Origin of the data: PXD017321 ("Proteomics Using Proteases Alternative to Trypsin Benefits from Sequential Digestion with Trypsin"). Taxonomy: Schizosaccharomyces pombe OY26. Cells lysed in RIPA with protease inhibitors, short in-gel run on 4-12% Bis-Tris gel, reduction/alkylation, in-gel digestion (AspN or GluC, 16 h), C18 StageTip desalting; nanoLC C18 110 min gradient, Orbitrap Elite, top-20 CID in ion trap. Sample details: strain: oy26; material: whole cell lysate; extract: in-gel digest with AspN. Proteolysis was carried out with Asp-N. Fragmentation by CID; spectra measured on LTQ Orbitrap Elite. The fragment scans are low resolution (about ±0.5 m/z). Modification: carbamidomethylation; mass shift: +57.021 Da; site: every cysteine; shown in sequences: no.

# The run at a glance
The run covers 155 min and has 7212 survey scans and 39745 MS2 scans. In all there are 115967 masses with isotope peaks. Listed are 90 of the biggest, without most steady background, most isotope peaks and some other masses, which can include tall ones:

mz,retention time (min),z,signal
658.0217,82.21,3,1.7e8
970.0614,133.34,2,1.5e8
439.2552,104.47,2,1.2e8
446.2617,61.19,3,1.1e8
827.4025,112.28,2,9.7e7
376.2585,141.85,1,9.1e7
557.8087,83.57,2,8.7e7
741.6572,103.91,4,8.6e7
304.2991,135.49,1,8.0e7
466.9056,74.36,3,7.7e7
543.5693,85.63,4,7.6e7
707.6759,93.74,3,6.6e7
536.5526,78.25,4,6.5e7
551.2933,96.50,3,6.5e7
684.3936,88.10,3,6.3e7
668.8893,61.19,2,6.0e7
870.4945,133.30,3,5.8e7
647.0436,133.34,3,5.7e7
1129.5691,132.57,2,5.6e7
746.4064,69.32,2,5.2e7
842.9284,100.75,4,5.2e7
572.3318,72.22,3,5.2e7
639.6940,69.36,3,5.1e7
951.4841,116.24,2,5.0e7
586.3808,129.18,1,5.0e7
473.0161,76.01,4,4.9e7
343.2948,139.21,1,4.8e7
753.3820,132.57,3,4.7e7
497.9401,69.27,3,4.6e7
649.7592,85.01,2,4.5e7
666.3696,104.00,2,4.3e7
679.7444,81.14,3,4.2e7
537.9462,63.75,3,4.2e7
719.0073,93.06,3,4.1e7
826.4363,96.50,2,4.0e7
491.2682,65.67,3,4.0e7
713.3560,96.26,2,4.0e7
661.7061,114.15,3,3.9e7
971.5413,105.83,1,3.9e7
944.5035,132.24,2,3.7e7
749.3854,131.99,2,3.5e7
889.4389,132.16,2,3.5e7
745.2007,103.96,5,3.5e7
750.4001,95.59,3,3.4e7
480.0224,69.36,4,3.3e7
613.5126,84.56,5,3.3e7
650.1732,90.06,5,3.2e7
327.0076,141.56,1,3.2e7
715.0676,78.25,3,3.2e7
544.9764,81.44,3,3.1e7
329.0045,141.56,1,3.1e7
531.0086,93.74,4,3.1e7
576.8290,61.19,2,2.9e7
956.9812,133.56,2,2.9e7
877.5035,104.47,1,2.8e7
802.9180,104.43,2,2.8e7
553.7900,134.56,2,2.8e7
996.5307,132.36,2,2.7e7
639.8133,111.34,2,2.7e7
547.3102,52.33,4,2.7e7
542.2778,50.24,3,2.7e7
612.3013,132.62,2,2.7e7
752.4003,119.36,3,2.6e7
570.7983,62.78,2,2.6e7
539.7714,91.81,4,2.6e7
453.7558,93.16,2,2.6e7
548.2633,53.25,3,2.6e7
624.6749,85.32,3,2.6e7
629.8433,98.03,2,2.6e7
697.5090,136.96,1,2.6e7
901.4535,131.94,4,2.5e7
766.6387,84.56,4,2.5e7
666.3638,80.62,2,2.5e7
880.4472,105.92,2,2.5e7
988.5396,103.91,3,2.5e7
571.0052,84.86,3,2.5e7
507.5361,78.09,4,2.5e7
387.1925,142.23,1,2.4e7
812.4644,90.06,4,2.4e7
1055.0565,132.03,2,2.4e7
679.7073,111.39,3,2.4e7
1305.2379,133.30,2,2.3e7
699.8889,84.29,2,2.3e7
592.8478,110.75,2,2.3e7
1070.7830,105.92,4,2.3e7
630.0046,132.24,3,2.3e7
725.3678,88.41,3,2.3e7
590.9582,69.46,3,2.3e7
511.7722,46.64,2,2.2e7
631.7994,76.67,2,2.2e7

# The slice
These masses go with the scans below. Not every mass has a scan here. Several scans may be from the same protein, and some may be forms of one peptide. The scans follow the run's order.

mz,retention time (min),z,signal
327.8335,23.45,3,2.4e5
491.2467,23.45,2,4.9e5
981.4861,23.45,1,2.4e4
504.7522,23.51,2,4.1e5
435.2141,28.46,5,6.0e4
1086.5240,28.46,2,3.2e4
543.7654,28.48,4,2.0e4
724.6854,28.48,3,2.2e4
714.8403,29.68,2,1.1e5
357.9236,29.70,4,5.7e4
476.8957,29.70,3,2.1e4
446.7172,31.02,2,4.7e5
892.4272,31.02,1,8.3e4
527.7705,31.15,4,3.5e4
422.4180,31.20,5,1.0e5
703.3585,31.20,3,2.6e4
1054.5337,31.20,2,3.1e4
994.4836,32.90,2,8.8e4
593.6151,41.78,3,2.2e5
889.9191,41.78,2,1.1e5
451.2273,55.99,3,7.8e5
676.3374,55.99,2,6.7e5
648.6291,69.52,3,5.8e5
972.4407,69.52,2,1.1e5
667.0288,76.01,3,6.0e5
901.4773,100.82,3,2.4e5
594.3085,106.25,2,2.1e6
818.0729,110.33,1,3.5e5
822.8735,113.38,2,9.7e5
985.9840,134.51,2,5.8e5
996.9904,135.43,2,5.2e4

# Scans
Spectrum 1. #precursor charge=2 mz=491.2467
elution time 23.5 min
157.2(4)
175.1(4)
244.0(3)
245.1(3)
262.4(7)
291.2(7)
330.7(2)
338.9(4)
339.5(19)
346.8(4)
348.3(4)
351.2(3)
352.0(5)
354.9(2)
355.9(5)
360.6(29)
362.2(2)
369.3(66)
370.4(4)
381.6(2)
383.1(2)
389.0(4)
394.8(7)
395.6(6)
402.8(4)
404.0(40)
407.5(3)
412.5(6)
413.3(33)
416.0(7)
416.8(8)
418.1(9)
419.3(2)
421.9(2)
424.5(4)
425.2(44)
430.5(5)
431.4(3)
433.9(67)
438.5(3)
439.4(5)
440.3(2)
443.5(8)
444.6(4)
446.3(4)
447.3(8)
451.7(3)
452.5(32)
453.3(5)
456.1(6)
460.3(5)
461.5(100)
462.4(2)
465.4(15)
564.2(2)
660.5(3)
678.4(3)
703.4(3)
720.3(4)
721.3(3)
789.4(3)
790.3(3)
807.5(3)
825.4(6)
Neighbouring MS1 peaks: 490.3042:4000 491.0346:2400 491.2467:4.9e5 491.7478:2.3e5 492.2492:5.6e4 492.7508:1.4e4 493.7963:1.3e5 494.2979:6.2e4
Ions assigned: y(1) at 175.1; y(3) at 418.1; y(5)²⁺ at 369.3; y(6)²⁺ at 433.9; b(4) at 564.2; b(6) at 807.5; b(6)-H2O at 789.4; b(6)-NH3 at 790.3; b(5)²⁺ or y(5)-H2O²⁺ at 360.6
Top hit: DEYRRSR
Confidence in the match: 85%
Alternatives: n/a
From: Pre-mRNA-splicing factor srp2 (srp2, P78814)

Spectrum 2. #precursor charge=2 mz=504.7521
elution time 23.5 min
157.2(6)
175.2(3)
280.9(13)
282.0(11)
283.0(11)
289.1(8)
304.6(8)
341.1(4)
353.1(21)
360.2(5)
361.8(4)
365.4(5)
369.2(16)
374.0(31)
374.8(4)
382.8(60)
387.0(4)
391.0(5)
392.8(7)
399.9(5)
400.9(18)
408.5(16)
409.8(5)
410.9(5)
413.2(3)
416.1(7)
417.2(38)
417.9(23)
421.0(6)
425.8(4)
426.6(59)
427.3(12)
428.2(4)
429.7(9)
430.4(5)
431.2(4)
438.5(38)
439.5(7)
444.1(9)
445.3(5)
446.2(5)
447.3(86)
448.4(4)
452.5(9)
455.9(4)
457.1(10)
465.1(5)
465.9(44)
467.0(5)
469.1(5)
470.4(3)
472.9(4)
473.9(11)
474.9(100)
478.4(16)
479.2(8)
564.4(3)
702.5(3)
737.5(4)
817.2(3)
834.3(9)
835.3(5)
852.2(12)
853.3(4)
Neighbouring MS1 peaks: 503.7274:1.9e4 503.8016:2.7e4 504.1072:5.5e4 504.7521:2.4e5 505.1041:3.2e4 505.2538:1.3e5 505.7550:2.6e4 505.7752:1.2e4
Ions assigned: y(1) at 175.2; y(3) at 289.1; y(6)²⁺ at 382.8; y(7)²⁺ at 447.3; b(7) at 834.3; b(7)²⁺ at 417.9; b(7) 13C at 835.3
Top hit: DEYRRGGR
Confidence in the match: 80%
Alternatives: n/a
From: Pre-mRNA-splicing factor srp2 (srp2, P78814), if the peptide is right

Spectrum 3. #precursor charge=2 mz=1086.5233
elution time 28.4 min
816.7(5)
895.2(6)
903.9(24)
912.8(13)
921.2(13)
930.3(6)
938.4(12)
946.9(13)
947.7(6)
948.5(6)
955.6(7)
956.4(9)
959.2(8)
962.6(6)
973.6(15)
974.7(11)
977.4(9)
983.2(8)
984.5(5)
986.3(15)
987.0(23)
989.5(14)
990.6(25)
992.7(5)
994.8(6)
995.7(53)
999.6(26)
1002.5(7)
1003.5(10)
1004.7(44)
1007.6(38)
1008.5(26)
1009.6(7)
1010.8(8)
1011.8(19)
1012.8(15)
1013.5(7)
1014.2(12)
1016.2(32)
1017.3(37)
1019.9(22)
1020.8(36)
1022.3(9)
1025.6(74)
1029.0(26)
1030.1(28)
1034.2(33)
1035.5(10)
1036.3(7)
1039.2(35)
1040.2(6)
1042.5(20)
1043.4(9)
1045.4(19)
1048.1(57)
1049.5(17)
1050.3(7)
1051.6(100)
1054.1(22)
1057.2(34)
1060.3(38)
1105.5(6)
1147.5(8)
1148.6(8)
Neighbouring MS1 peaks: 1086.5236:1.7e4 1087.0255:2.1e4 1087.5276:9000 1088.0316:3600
Ions assigned: y(7) at 938.4; b(8) at 990.6; b(9) at 1105.5
Top hit: DEYRRGGRDEYRRNSRS
Confidence in the match: 90%
Alternatives: n/a
From: Pre-mRNA-splicing factor srp2 (srp2, P78814)

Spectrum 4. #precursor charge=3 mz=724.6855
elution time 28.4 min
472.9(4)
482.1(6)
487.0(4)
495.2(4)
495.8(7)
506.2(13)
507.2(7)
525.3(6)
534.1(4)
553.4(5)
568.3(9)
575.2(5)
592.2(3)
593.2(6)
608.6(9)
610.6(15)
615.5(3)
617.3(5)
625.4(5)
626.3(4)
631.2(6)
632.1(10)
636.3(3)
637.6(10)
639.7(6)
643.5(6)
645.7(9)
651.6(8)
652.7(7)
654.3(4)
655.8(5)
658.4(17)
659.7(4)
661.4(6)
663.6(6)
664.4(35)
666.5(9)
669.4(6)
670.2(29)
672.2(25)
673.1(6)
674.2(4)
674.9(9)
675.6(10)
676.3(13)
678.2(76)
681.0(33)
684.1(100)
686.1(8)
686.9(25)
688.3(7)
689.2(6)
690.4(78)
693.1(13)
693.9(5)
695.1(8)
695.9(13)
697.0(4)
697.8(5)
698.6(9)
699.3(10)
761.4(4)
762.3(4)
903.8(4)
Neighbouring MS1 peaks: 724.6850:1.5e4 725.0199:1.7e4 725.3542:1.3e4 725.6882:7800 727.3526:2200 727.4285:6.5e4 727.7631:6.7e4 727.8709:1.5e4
Ions assigned: y(10)²⁺ at 670.2; y(11)²⁺ at 698.6; b(11)²⁺ at 699.3
Top hit: DEYRRGGRDEYRRNSRS
Confidence in the match: 90%
Alternatives: n/a
From: Pre-mRNA-splicing factor srp2 (srp2, P78814)

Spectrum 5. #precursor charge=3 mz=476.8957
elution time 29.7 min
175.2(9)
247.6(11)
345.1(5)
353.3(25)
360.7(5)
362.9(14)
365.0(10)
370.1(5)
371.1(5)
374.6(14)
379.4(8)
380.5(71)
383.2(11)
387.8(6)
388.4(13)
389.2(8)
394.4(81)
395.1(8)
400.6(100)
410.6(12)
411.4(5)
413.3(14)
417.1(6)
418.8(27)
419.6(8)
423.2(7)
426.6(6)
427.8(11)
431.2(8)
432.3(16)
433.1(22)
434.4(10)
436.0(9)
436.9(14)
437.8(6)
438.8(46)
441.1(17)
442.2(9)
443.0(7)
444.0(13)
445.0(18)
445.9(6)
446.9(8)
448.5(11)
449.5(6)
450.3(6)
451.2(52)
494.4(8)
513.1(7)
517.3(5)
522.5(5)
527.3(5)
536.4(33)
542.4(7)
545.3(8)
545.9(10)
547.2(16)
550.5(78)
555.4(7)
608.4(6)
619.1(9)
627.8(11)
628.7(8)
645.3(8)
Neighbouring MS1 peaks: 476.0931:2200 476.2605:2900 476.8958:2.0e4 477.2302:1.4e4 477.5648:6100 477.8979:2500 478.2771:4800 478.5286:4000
Ions assigned: y(1) at 175.2; y(3) at 494.4; y(9)³⁺ at 400.6; y(10)³⁺ at 438.8; b(10)²⁺ at 627.8; b(3) or y(9)-H2O³⁺ at 394.4
Top hit: DDYRRGGDYRR
Confidence in the match: 90%
Alternatives: n/a
From: Pre-mRNA-splicing factor srp2 (srp2, P78814)

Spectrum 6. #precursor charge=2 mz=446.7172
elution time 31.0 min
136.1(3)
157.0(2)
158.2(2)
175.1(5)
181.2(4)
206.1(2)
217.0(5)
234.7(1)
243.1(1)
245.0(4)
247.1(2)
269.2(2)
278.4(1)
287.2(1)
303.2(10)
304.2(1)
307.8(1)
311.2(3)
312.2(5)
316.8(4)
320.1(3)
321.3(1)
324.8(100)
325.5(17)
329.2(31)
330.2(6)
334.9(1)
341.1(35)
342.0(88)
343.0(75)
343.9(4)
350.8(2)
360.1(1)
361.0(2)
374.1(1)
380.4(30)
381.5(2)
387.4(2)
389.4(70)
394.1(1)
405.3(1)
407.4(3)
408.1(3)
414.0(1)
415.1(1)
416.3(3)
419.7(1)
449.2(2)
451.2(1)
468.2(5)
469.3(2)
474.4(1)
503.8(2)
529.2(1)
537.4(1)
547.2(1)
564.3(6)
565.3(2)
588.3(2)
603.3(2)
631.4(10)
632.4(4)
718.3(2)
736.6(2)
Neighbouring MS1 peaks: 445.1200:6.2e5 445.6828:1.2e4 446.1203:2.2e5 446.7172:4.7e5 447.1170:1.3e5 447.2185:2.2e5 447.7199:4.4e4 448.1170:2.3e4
Ions assigned: y(1) at 175.1; y(3) at 329.2; y(5)²⁺ at 324.8; y(6)²⁺ at 389.4; b(2) at 245.0; b(3) at 408.1; b(4) at 564.3; y(3)-H2O at 311.2; y(3)-NH3 at 312.2; y(4)-NH3 at 468.2; y(5)-NH3 at 631.4; y(6)-H2O²⁺ at 380.4; a(2) at 217.0; immonium Y at 136.1; y(4)-NH3 13C at 469.3; b(4) 13C at 565.3; y(5)-NH3 13C at 632.4
Top hit: DEYRPGR
Confidence in the match: 95%
Alternatives: n/a
From: Pre-mRNA-splicing factor srp2 (srp2, P78814)

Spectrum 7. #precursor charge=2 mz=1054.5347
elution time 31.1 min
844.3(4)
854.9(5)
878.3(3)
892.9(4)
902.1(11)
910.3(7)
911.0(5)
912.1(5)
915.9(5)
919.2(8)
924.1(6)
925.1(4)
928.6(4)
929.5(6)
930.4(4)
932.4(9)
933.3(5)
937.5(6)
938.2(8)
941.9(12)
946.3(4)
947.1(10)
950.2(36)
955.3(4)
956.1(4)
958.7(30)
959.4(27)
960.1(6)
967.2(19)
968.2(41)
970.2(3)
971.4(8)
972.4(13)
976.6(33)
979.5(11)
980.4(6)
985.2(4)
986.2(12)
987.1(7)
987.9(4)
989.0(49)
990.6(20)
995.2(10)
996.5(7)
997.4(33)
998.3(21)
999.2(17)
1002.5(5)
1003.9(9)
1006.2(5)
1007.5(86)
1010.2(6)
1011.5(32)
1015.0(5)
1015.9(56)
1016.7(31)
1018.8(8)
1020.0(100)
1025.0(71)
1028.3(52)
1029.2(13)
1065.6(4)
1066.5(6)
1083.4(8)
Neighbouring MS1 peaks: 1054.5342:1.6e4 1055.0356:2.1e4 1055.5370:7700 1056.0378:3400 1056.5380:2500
Ions assigned: y(7) at 1007.5
Top hit: DERRYAPRGEYRRNNR
Confidence in the match: 90%
Alternatives: n/a
From: Pre-mRNA-splicing factor srp2 (srp2, P78814)

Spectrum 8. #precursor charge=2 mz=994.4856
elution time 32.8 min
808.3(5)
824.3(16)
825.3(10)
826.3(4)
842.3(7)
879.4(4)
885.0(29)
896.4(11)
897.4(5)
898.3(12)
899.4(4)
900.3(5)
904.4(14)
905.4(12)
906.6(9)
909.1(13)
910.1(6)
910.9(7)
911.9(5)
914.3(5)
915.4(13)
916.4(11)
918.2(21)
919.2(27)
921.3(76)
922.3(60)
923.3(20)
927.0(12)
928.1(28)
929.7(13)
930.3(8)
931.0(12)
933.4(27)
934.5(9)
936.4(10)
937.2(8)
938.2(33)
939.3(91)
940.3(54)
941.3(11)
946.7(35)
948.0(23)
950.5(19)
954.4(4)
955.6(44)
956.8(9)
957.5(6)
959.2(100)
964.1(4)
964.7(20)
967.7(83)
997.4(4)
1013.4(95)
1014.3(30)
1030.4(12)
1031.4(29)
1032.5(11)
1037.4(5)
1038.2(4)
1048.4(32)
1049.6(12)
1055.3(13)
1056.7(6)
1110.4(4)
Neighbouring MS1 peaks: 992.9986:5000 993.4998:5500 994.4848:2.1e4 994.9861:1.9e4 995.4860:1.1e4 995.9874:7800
Ions assigned: y(7) at 933.4; y(8) at 1048.4; b(8) at 1055.3; b(6)-NH3 at 808.3; b(8)-H2O at 1037.4; y(7) 13C at 934.5; y(8) 13C at 1049.6
Top hit: DYRRPHDDEYRRPRG
Confidence in the match: 80%
Alternatives: n/a
From: Pre-mRNA-splicing factor srp2 (srp2, P78814), if the peptide is right

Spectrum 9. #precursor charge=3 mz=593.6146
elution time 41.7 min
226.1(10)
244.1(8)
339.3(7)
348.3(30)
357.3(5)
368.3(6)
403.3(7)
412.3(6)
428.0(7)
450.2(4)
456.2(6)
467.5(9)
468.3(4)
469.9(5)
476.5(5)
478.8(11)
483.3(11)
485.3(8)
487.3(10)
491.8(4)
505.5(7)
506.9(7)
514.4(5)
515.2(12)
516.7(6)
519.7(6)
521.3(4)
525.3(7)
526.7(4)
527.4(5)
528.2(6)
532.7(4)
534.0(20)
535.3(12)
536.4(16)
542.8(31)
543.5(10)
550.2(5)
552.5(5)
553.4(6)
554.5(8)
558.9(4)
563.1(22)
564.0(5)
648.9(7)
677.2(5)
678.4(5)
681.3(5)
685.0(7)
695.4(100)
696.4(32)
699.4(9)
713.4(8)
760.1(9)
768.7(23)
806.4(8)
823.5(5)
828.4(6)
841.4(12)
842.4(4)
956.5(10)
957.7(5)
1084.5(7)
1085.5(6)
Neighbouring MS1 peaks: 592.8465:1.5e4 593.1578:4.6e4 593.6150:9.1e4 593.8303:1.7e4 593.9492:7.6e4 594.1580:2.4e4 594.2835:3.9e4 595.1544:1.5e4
Ions assigned: y(3) at 357.3; y(4) at 485.3; y(6) at 695.4; y(6)²⁺ at 348.3; y(7) at 823.5; y(8)²⁺ at 476.5; y(11)²⁺ at 648.9; b(2) at 244.1; b(5) at 483.3; b(7) at 699.4; b(8) at 828.4; b(9) at 956.5; b(9)²⁺ at 478.8; b(10) at 1084.5; b(10)²⁺ at 542.8; y(6)-NH3 at 678.4; y(7)-NH3 at 806.4; y(8)-H2O²⁺ at 467.5; b(10)-H2O²⁺ at 534.0; b(2)-H2O or y(2)-NH3 at 226.1; b(14)-H2O²⁺ or y(14)-NH3²⁺ at 760.1; y(14)²⁺ or b(14)²⁺ at 768.7; y(6) 13C at 696.4; b(9) 13C at 957.7; b(10) 13C at 1085.5
Top hit: DKPAASEEQQPLQNHS
Confidence in the match: 99%
Alternatives: n/a
From: Pre-mRNA-splicing factor srp2 (srp2, P78814)

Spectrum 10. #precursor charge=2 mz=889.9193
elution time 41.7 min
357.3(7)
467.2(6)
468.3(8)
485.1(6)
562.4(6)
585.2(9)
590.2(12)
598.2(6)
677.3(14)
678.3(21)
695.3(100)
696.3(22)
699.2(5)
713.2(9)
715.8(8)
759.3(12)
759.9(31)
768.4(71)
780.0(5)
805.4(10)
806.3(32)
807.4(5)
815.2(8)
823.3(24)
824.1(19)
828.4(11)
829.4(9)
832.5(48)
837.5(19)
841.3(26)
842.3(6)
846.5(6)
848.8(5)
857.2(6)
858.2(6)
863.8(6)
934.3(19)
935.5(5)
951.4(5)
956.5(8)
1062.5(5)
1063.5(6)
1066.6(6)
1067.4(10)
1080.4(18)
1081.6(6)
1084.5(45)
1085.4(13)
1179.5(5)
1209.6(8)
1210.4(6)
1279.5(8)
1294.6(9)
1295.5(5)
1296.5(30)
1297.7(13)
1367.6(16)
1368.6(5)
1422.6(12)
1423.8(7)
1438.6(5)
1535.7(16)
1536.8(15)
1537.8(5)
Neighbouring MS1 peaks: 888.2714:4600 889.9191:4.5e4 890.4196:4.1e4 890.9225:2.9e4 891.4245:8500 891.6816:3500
The same neutral mass as scan 9, at another charge and at about the same time. The peaks in common include scan 9's b(7), b(8), b(9), b(10), y(3), y(4), y(6) and y(7).
Ions assigned: y(3) at 357.3; y(4) at 485.1; y(5) at 598.2; y(6) at 695.3; y(7) at 823.3; y(8) at 951.4; y(9) at 1080.4; y(10) at 1209.6; y(11) at 1296.5; y(12) at 1367.6; y(13) at 1438.6; y(14) at 1535.7; y(14)²⁺ at 768.4; y(15)²⁺ at 832.5; b(7) at 699.2; b(8) at 828.4; b(9) at 956.5; b(10) at 1084.5; b(12) at 1294.6; b(13) at 1422.6; b(15)²⁺ at 837.5; y(6)-H2O at 677.3; y(6)-NH3 at 678.3; y(7)-H2O at 805.4; y(7)-NH3 at 806.3; y(8)-NH3 at 934.3; y(9)-H2O at 1062.5; y(9)-NH3 at 1063.5; y(11)-NH3 at 1279.5; b(10)-NH3 at 1067.4; y(6) 13C at 696.3; y(7)-NH3 13C at 807.4; y(8)-NH3 13C at 935.5; y(9) 13C at 1081.6; b(10) 13C at 1085.4; y(10) 13C at 1210.4; b(12) 13C at 1295.5; y(11) 13C at 1297.7; y(12) 13C at 1368.6; b(13) 13C at 1423.8; y(14) 13C at 1536.8
Top hit: DKPAASEEQQPLQNHS
Confidence in the match: 99%
Alternatives: n/a
From: Pre-mRNA-splicing factor srp2 (srp2, P78814)

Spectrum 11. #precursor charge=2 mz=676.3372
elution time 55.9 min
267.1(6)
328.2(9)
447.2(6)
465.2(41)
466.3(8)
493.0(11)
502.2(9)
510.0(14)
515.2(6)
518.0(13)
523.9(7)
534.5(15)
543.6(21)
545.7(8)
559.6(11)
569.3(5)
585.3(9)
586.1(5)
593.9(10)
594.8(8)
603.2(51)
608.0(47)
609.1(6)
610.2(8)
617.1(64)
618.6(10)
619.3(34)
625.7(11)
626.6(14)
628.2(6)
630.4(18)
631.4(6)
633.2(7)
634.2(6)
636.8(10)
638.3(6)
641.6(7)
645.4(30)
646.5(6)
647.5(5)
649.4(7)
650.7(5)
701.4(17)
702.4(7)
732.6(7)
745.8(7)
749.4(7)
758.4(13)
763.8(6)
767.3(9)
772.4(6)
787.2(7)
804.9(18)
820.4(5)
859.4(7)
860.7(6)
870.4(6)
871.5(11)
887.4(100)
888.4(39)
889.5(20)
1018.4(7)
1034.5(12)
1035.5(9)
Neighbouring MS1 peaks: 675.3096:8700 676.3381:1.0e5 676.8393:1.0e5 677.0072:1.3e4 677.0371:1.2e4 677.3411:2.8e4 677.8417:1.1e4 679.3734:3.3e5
Ions assigned: y(2) at 267.1; y(4) at 465.2; y(10)²⁺ at 569.3; y(11)²⁺ at 619.3; b(4) at 502.2; b(5) at 630.4; b(6) at 701.4; b(7) at 758.4; b(8) at 887.4; b(11)²⁺ at 617.1; y(4)-H2O at 447.2; b(3)-H2O at 328.2; b(8)-NH3 at 870.4; y(4) 13C at 466.3; b(5) 13C at 631.4; b(6) 13C at 702.4; b(8) 13C at 888.4
Top hit: DVMRKAGEPTFT
Confidence in the match: 99%
Alternatives: n/a
From: Pre-mRNA-splicing factor srp2 (srp2, P78814)

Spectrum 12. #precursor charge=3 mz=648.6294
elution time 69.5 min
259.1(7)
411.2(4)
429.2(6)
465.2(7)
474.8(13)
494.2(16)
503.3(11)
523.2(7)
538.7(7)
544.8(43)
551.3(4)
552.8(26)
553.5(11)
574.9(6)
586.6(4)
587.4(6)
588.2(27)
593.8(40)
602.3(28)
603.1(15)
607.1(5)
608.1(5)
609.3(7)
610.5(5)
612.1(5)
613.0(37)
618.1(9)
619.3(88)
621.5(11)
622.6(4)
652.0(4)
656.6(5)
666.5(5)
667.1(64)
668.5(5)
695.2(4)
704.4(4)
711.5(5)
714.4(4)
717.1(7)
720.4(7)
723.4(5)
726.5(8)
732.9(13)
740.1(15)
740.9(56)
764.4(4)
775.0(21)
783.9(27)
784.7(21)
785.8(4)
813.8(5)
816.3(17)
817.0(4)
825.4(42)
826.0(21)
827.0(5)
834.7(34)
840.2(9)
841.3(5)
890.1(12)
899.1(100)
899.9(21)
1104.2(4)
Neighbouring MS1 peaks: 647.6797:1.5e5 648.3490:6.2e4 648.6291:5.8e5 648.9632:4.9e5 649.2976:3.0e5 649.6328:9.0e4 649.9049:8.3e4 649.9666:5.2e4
Ions assigned: y(4) at 465.2; y(5) at 612.1; y(7) at 840.2; b(5) at 609.3; b(9)²⁺ at 474.8; b(10)²⁺ at 503.3; b(11)²⁺ at 552.8; b(12)²⁺ at 602.3; b(13)²⁺ at 667.1; b(14)²⁺ at 740.1; b(15)²⁺ at 783.9; b(16)²⁺ at 834.7; b(17)²⁺ at 899.1; y(2)-H2O at 259.1; b(15)-H2O²⁺ at 775.0; b(16)-H2O²⁺ at 825.4; b(17)-H2O²⁺ at 890.1; b(10)-H2O²⁺ or b(14)³⁺ at 494.2; y(7) 13C at 841.3
Top hit: DAHRENPGAGVVEFSTEE
Confidence in the match: 99%
Alternatives: n/a
From: Pre-mRNA-splicing factor srp2 (srp2, P78814)

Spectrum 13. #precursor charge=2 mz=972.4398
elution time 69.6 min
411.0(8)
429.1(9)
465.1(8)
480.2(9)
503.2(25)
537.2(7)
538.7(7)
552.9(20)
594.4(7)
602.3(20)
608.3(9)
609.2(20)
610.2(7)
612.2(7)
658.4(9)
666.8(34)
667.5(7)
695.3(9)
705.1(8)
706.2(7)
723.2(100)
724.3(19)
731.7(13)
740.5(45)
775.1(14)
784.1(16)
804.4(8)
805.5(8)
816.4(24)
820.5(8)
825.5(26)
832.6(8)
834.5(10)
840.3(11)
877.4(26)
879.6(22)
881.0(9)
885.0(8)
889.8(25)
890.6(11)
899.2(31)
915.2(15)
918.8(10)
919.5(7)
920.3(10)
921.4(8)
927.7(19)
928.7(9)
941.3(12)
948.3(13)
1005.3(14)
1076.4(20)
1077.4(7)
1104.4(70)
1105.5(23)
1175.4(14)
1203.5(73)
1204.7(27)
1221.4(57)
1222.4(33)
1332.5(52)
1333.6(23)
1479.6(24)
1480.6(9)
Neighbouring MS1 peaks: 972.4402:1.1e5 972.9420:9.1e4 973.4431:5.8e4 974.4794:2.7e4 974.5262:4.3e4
The same neutral mass as scan 12, in a different charge state and at about the same time. Recurring here: scan 12's b(10)²⁺, b(11)²⁺, b(13)²⁺, b(14)²⁺, b(16)²⁺, y(4), y(5) and y(7).
Ions assigned: y(4) at 465.1; y(5) at 612.2; y(7) at 840.3; y(12) at 1221.4; y(16)²⁺ at 879.6; b(4) at 480.2; b(5) at 609.2; b(6) at 723.2; b(8) at 877.4; b(9) at 948.3; b(10) at 1005.3; b(10)²⁺ at 503.2; b(11) at 1104.4; b(11)²⁺ at 552.9; b(12) at 1203.5; b(13) at 1332.5; b(13)²⁺ at 666.8; b(14) at 1479.6; b(14)²⁺ at 740.5; b(16)²⁺ at 834.5; b(5) 13C at 610.2; b(6) 13C at 724.3; b(11) 13C at 1105.5; y(12) 13C at 1222.4; b(13) 13C at 1333.6; b(14) 13C at 1480.6
Top hit: DAHRENPGAGVVEFSTEE
Confidence in the match: 99%
Alternatives: n/a
From: Pre-mRNA-splicing factor srp2 (srp2, P78814)

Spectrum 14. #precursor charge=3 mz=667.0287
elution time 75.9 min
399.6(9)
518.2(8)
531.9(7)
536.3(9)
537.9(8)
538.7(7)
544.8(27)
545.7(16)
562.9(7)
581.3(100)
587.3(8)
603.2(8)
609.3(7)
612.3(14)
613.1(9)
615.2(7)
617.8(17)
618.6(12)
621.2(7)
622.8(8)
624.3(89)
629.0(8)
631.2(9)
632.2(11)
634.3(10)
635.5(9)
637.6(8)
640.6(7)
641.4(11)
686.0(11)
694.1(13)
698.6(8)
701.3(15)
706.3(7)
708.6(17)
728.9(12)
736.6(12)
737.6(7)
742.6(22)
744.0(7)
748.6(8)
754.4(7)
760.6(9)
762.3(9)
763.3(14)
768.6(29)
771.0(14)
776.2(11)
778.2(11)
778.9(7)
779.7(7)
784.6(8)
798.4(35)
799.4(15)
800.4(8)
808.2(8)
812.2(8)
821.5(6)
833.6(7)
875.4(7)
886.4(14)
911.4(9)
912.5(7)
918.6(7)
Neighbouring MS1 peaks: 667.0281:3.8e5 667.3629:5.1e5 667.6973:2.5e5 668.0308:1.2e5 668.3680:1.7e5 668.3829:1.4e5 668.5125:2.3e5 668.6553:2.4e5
Ions assigned: y(6) at 701.3; y(7) at 798.4; y(8) at 911.4; y(10)²⁺ at 562.9; y(12)²⁺ at 686.0; y(13)²⁺ at 742.6; y(15)³⁺ at 581.3; y(16)³⁺ at 624.3; b(7) at 875.4; b(9)²⁺ at 544.8; b(13)²⁺ at 762.3; y(5)-NH3 at 587.3; y(11)²⁺ or b(5)-NH3 at 612.3; y(7) 13C at 799.4
Top hit: (ac)-SETRLFVGRIPPQATRE
Confidence in the match: 99%
Alternatives: n/a
From: Pre-mRNA-splicing factor srp2 (srp2, P78814)

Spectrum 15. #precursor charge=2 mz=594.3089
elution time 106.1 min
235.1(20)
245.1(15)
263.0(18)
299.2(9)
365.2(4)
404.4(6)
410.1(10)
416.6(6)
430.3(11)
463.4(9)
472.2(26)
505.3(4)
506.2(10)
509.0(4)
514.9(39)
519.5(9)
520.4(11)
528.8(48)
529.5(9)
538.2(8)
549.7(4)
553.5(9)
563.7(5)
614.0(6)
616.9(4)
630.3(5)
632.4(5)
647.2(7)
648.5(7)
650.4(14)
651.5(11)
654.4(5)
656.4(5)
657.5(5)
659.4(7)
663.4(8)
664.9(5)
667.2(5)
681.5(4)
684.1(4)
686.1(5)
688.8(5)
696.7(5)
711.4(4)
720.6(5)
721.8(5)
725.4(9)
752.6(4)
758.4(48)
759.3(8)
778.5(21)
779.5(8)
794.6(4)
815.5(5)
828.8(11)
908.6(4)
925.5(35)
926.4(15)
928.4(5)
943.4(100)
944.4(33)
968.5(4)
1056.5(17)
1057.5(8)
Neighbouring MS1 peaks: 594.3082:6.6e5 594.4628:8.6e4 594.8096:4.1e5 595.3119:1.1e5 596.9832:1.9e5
Ions assigned: y(4) at 430.3; y(6) at 650.4; y(7) at 778.5; y(8) at 925.5; b(2) at 263.0; b(3) at 410.1; b(4) at 538.2; b(6) at 758.4; b(7) at 815.5; b(8) at 943.4; b(8)²⁺ at 472.2; b(9) at 1056.5; b(9)²⁺ at 528.8; a(2) at 235.1; b(2)-H2O or y(2) at 245.1; y(8)²⁺ or b(8)-H2O²⁺ at 463.4; b(6) 13C at 759.3; y(7) 13C at 779.5; b(8) 13C at 944.4; b(9) 13C at 1057.5
Top hit: DFFKGYGQIL
Confidence in the match: 99%
Alternatives: n/a
From: Pre-mRNA-splicing factor srp2 (srp2, P78814)

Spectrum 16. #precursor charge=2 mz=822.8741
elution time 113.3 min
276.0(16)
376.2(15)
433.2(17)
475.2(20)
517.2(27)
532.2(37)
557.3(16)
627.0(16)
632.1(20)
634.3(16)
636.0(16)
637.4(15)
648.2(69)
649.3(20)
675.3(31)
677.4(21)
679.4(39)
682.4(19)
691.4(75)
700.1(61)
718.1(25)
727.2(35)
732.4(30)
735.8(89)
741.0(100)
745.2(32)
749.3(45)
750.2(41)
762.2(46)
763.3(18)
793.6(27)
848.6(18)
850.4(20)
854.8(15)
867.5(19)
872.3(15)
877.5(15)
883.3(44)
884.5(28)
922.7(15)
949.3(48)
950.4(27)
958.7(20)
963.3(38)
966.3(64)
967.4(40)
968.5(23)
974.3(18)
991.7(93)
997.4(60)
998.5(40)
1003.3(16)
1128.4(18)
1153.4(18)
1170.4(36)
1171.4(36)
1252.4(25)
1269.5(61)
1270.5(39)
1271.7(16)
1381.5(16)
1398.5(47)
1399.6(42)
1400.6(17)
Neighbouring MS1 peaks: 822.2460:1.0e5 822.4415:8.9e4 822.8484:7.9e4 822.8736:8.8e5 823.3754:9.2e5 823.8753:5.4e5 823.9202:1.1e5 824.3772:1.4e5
Ions assigned: y(4) at 475.2; y(6) at 679.4; y(8) at 883.3; y(9) at 997.4; y(10) at 1128.4; b(2) at 276.0; b(4) at 517.2; b(5) at 648.2; b(6) at 762.2; b(8) at 966.3; b(10) at 1170.4; b(11) at 1269.5; b(12) at 1398.5; b(13)²⁺ at 749.3; b(6)-NH3 at 745.2; b(8)-NH3 at 949.3; b(10)-NH3 at 1153.4; b(11)-NH3 at 1252.4; b(12)-NH3 at 1381.5; y(3) or a(3) at 376.2; b(5) 13C at 649.3; b(6) 13C at 763.3; y(8) 13C at 884.5; b(8)-NH3 13C at 950.4; b(8) 13C at 967.4; y(9) 13C at 998.5; b(11) 13C at 1270.5; b(12) 13C at 1399.6
Top hit: DCKLMNGFGFVEVE
Confidence in the match: 99%
Alternatives: n/a
From: Pre-mRNA-splicing factor srp2 (srp2, P78814)

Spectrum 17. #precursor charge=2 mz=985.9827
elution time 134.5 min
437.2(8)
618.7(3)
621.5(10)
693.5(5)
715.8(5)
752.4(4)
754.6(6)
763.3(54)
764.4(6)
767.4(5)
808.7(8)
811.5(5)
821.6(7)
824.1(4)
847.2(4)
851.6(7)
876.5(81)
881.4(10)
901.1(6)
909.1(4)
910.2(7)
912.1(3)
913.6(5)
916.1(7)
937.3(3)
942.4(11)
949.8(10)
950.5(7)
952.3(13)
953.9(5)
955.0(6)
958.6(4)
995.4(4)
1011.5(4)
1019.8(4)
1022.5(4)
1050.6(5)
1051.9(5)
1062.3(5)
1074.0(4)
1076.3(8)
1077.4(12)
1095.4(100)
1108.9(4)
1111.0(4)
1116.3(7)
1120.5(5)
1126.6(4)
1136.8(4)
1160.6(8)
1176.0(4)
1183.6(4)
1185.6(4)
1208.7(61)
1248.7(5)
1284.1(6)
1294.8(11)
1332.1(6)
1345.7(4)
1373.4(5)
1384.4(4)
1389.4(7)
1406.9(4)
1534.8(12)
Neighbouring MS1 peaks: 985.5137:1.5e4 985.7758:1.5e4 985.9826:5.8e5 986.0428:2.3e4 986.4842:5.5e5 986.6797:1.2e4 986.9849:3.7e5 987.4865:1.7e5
Ions assigned: no assignments
Top hit: none found

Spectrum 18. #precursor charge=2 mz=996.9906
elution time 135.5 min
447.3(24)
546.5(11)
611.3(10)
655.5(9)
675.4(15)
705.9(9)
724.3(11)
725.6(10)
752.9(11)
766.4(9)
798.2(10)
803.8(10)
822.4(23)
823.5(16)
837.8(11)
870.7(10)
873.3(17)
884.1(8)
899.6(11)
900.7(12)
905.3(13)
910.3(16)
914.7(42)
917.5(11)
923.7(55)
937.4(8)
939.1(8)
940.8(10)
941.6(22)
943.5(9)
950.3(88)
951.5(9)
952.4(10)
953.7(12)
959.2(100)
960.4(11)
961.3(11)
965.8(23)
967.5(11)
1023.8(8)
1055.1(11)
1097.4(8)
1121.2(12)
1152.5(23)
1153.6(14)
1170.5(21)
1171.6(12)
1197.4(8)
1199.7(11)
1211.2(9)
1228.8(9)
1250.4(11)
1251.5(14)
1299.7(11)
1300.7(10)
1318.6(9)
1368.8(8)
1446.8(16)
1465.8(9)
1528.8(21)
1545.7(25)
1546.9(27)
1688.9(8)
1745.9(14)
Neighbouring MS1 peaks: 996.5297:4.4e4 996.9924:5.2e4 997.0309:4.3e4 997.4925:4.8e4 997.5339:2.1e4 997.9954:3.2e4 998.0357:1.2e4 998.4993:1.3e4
Ions assigned: y(8) at 910.3; y(10) at 1152.5; y(13) at 1465.8; b(15) at 1688.9; b(9)-H2O at 952.4; y(10) 13C at 1153.6
Top hit: DLLGELSLEIENFSQASQ
Confidence in the match: 45%
Alternatives: n/a
From: NASP-related protein sim3 (sim3, Q9USQ4), if the peptide is right

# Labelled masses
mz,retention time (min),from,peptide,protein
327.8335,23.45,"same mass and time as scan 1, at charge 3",DEYRRSR,srp2
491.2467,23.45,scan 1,DEYRRSR,srp2
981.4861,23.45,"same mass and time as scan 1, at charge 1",DEYRRSR,srp2
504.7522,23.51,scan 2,DEYRRGGR (uncertain),"srp2, if the peptide is right"
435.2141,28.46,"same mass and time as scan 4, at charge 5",DEYRRGGRDEYRRNSRS,srp2
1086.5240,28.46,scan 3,DEYRRGGRDEYRRNSRS,srp2
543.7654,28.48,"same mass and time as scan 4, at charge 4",DEYRRGGRDEYRRNSRS,srp2
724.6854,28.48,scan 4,DEYRRGGRDEYRRNSRS,srp2
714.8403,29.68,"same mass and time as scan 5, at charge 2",DDYRRGGDYRR,srp2
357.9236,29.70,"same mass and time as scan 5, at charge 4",DDYRRGGDYRR,srp2
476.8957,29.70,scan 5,DDYRRGGDYRR,srp2
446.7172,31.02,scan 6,DEYRPGR,srp2
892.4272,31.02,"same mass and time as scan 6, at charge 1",DEYRPGR,srp2
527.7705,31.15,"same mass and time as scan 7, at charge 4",DERRYAPRGEYRRNNR,srp2
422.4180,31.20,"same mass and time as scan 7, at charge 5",DERRYAPRGEYRRNNR,srp2
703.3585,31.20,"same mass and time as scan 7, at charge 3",DERRYAPRGEYRRNNR,srp2
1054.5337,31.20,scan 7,DERRYAPRGEYRRNNR,srp2
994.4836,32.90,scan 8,DYRRPHDDEYRRPRG (uncertain),"srp2, if the peptide is right"
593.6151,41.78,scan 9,DKPAASEEQQPLQNHS,srp2
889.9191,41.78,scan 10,DKPAASEEQQPLQNHS,srp2
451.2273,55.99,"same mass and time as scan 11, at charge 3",DVMRKAGEPTFT,srp2
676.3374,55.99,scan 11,DVMRKAGEPTFT,srp2
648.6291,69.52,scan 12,DAHRENPGAGVVEFSTEE,srp2
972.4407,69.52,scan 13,DAHRENPGAGVVEFSTEE,srp2
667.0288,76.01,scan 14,(ac)-SETRLFVGRIPPQATRE,srp2
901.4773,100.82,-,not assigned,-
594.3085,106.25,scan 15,DFFKGYGQIL,srp2
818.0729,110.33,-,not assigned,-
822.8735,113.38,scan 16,DCKLMNGFGFVEVE,srp2
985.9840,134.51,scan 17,not assigned,-
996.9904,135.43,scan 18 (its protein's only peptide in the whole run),DLLGELSLEIENFSQASQ (only a guess),"sim3, if the peptide is right (rests on one peptide)"

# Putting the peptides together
- Scans 1, 3, 4, 5, 6, 7, 9, 10, 11, 12, 13, 14, 15 and 16: 11 peptides of Pre-mRNA-splicing factor srp2 (srp2, P78814). These scans cover residues 2-18, 22-45, 116-145, 197-207, 216-248, 264-277 and 335-350 of its 365 residues. Scans 2 and 8 may belong here too.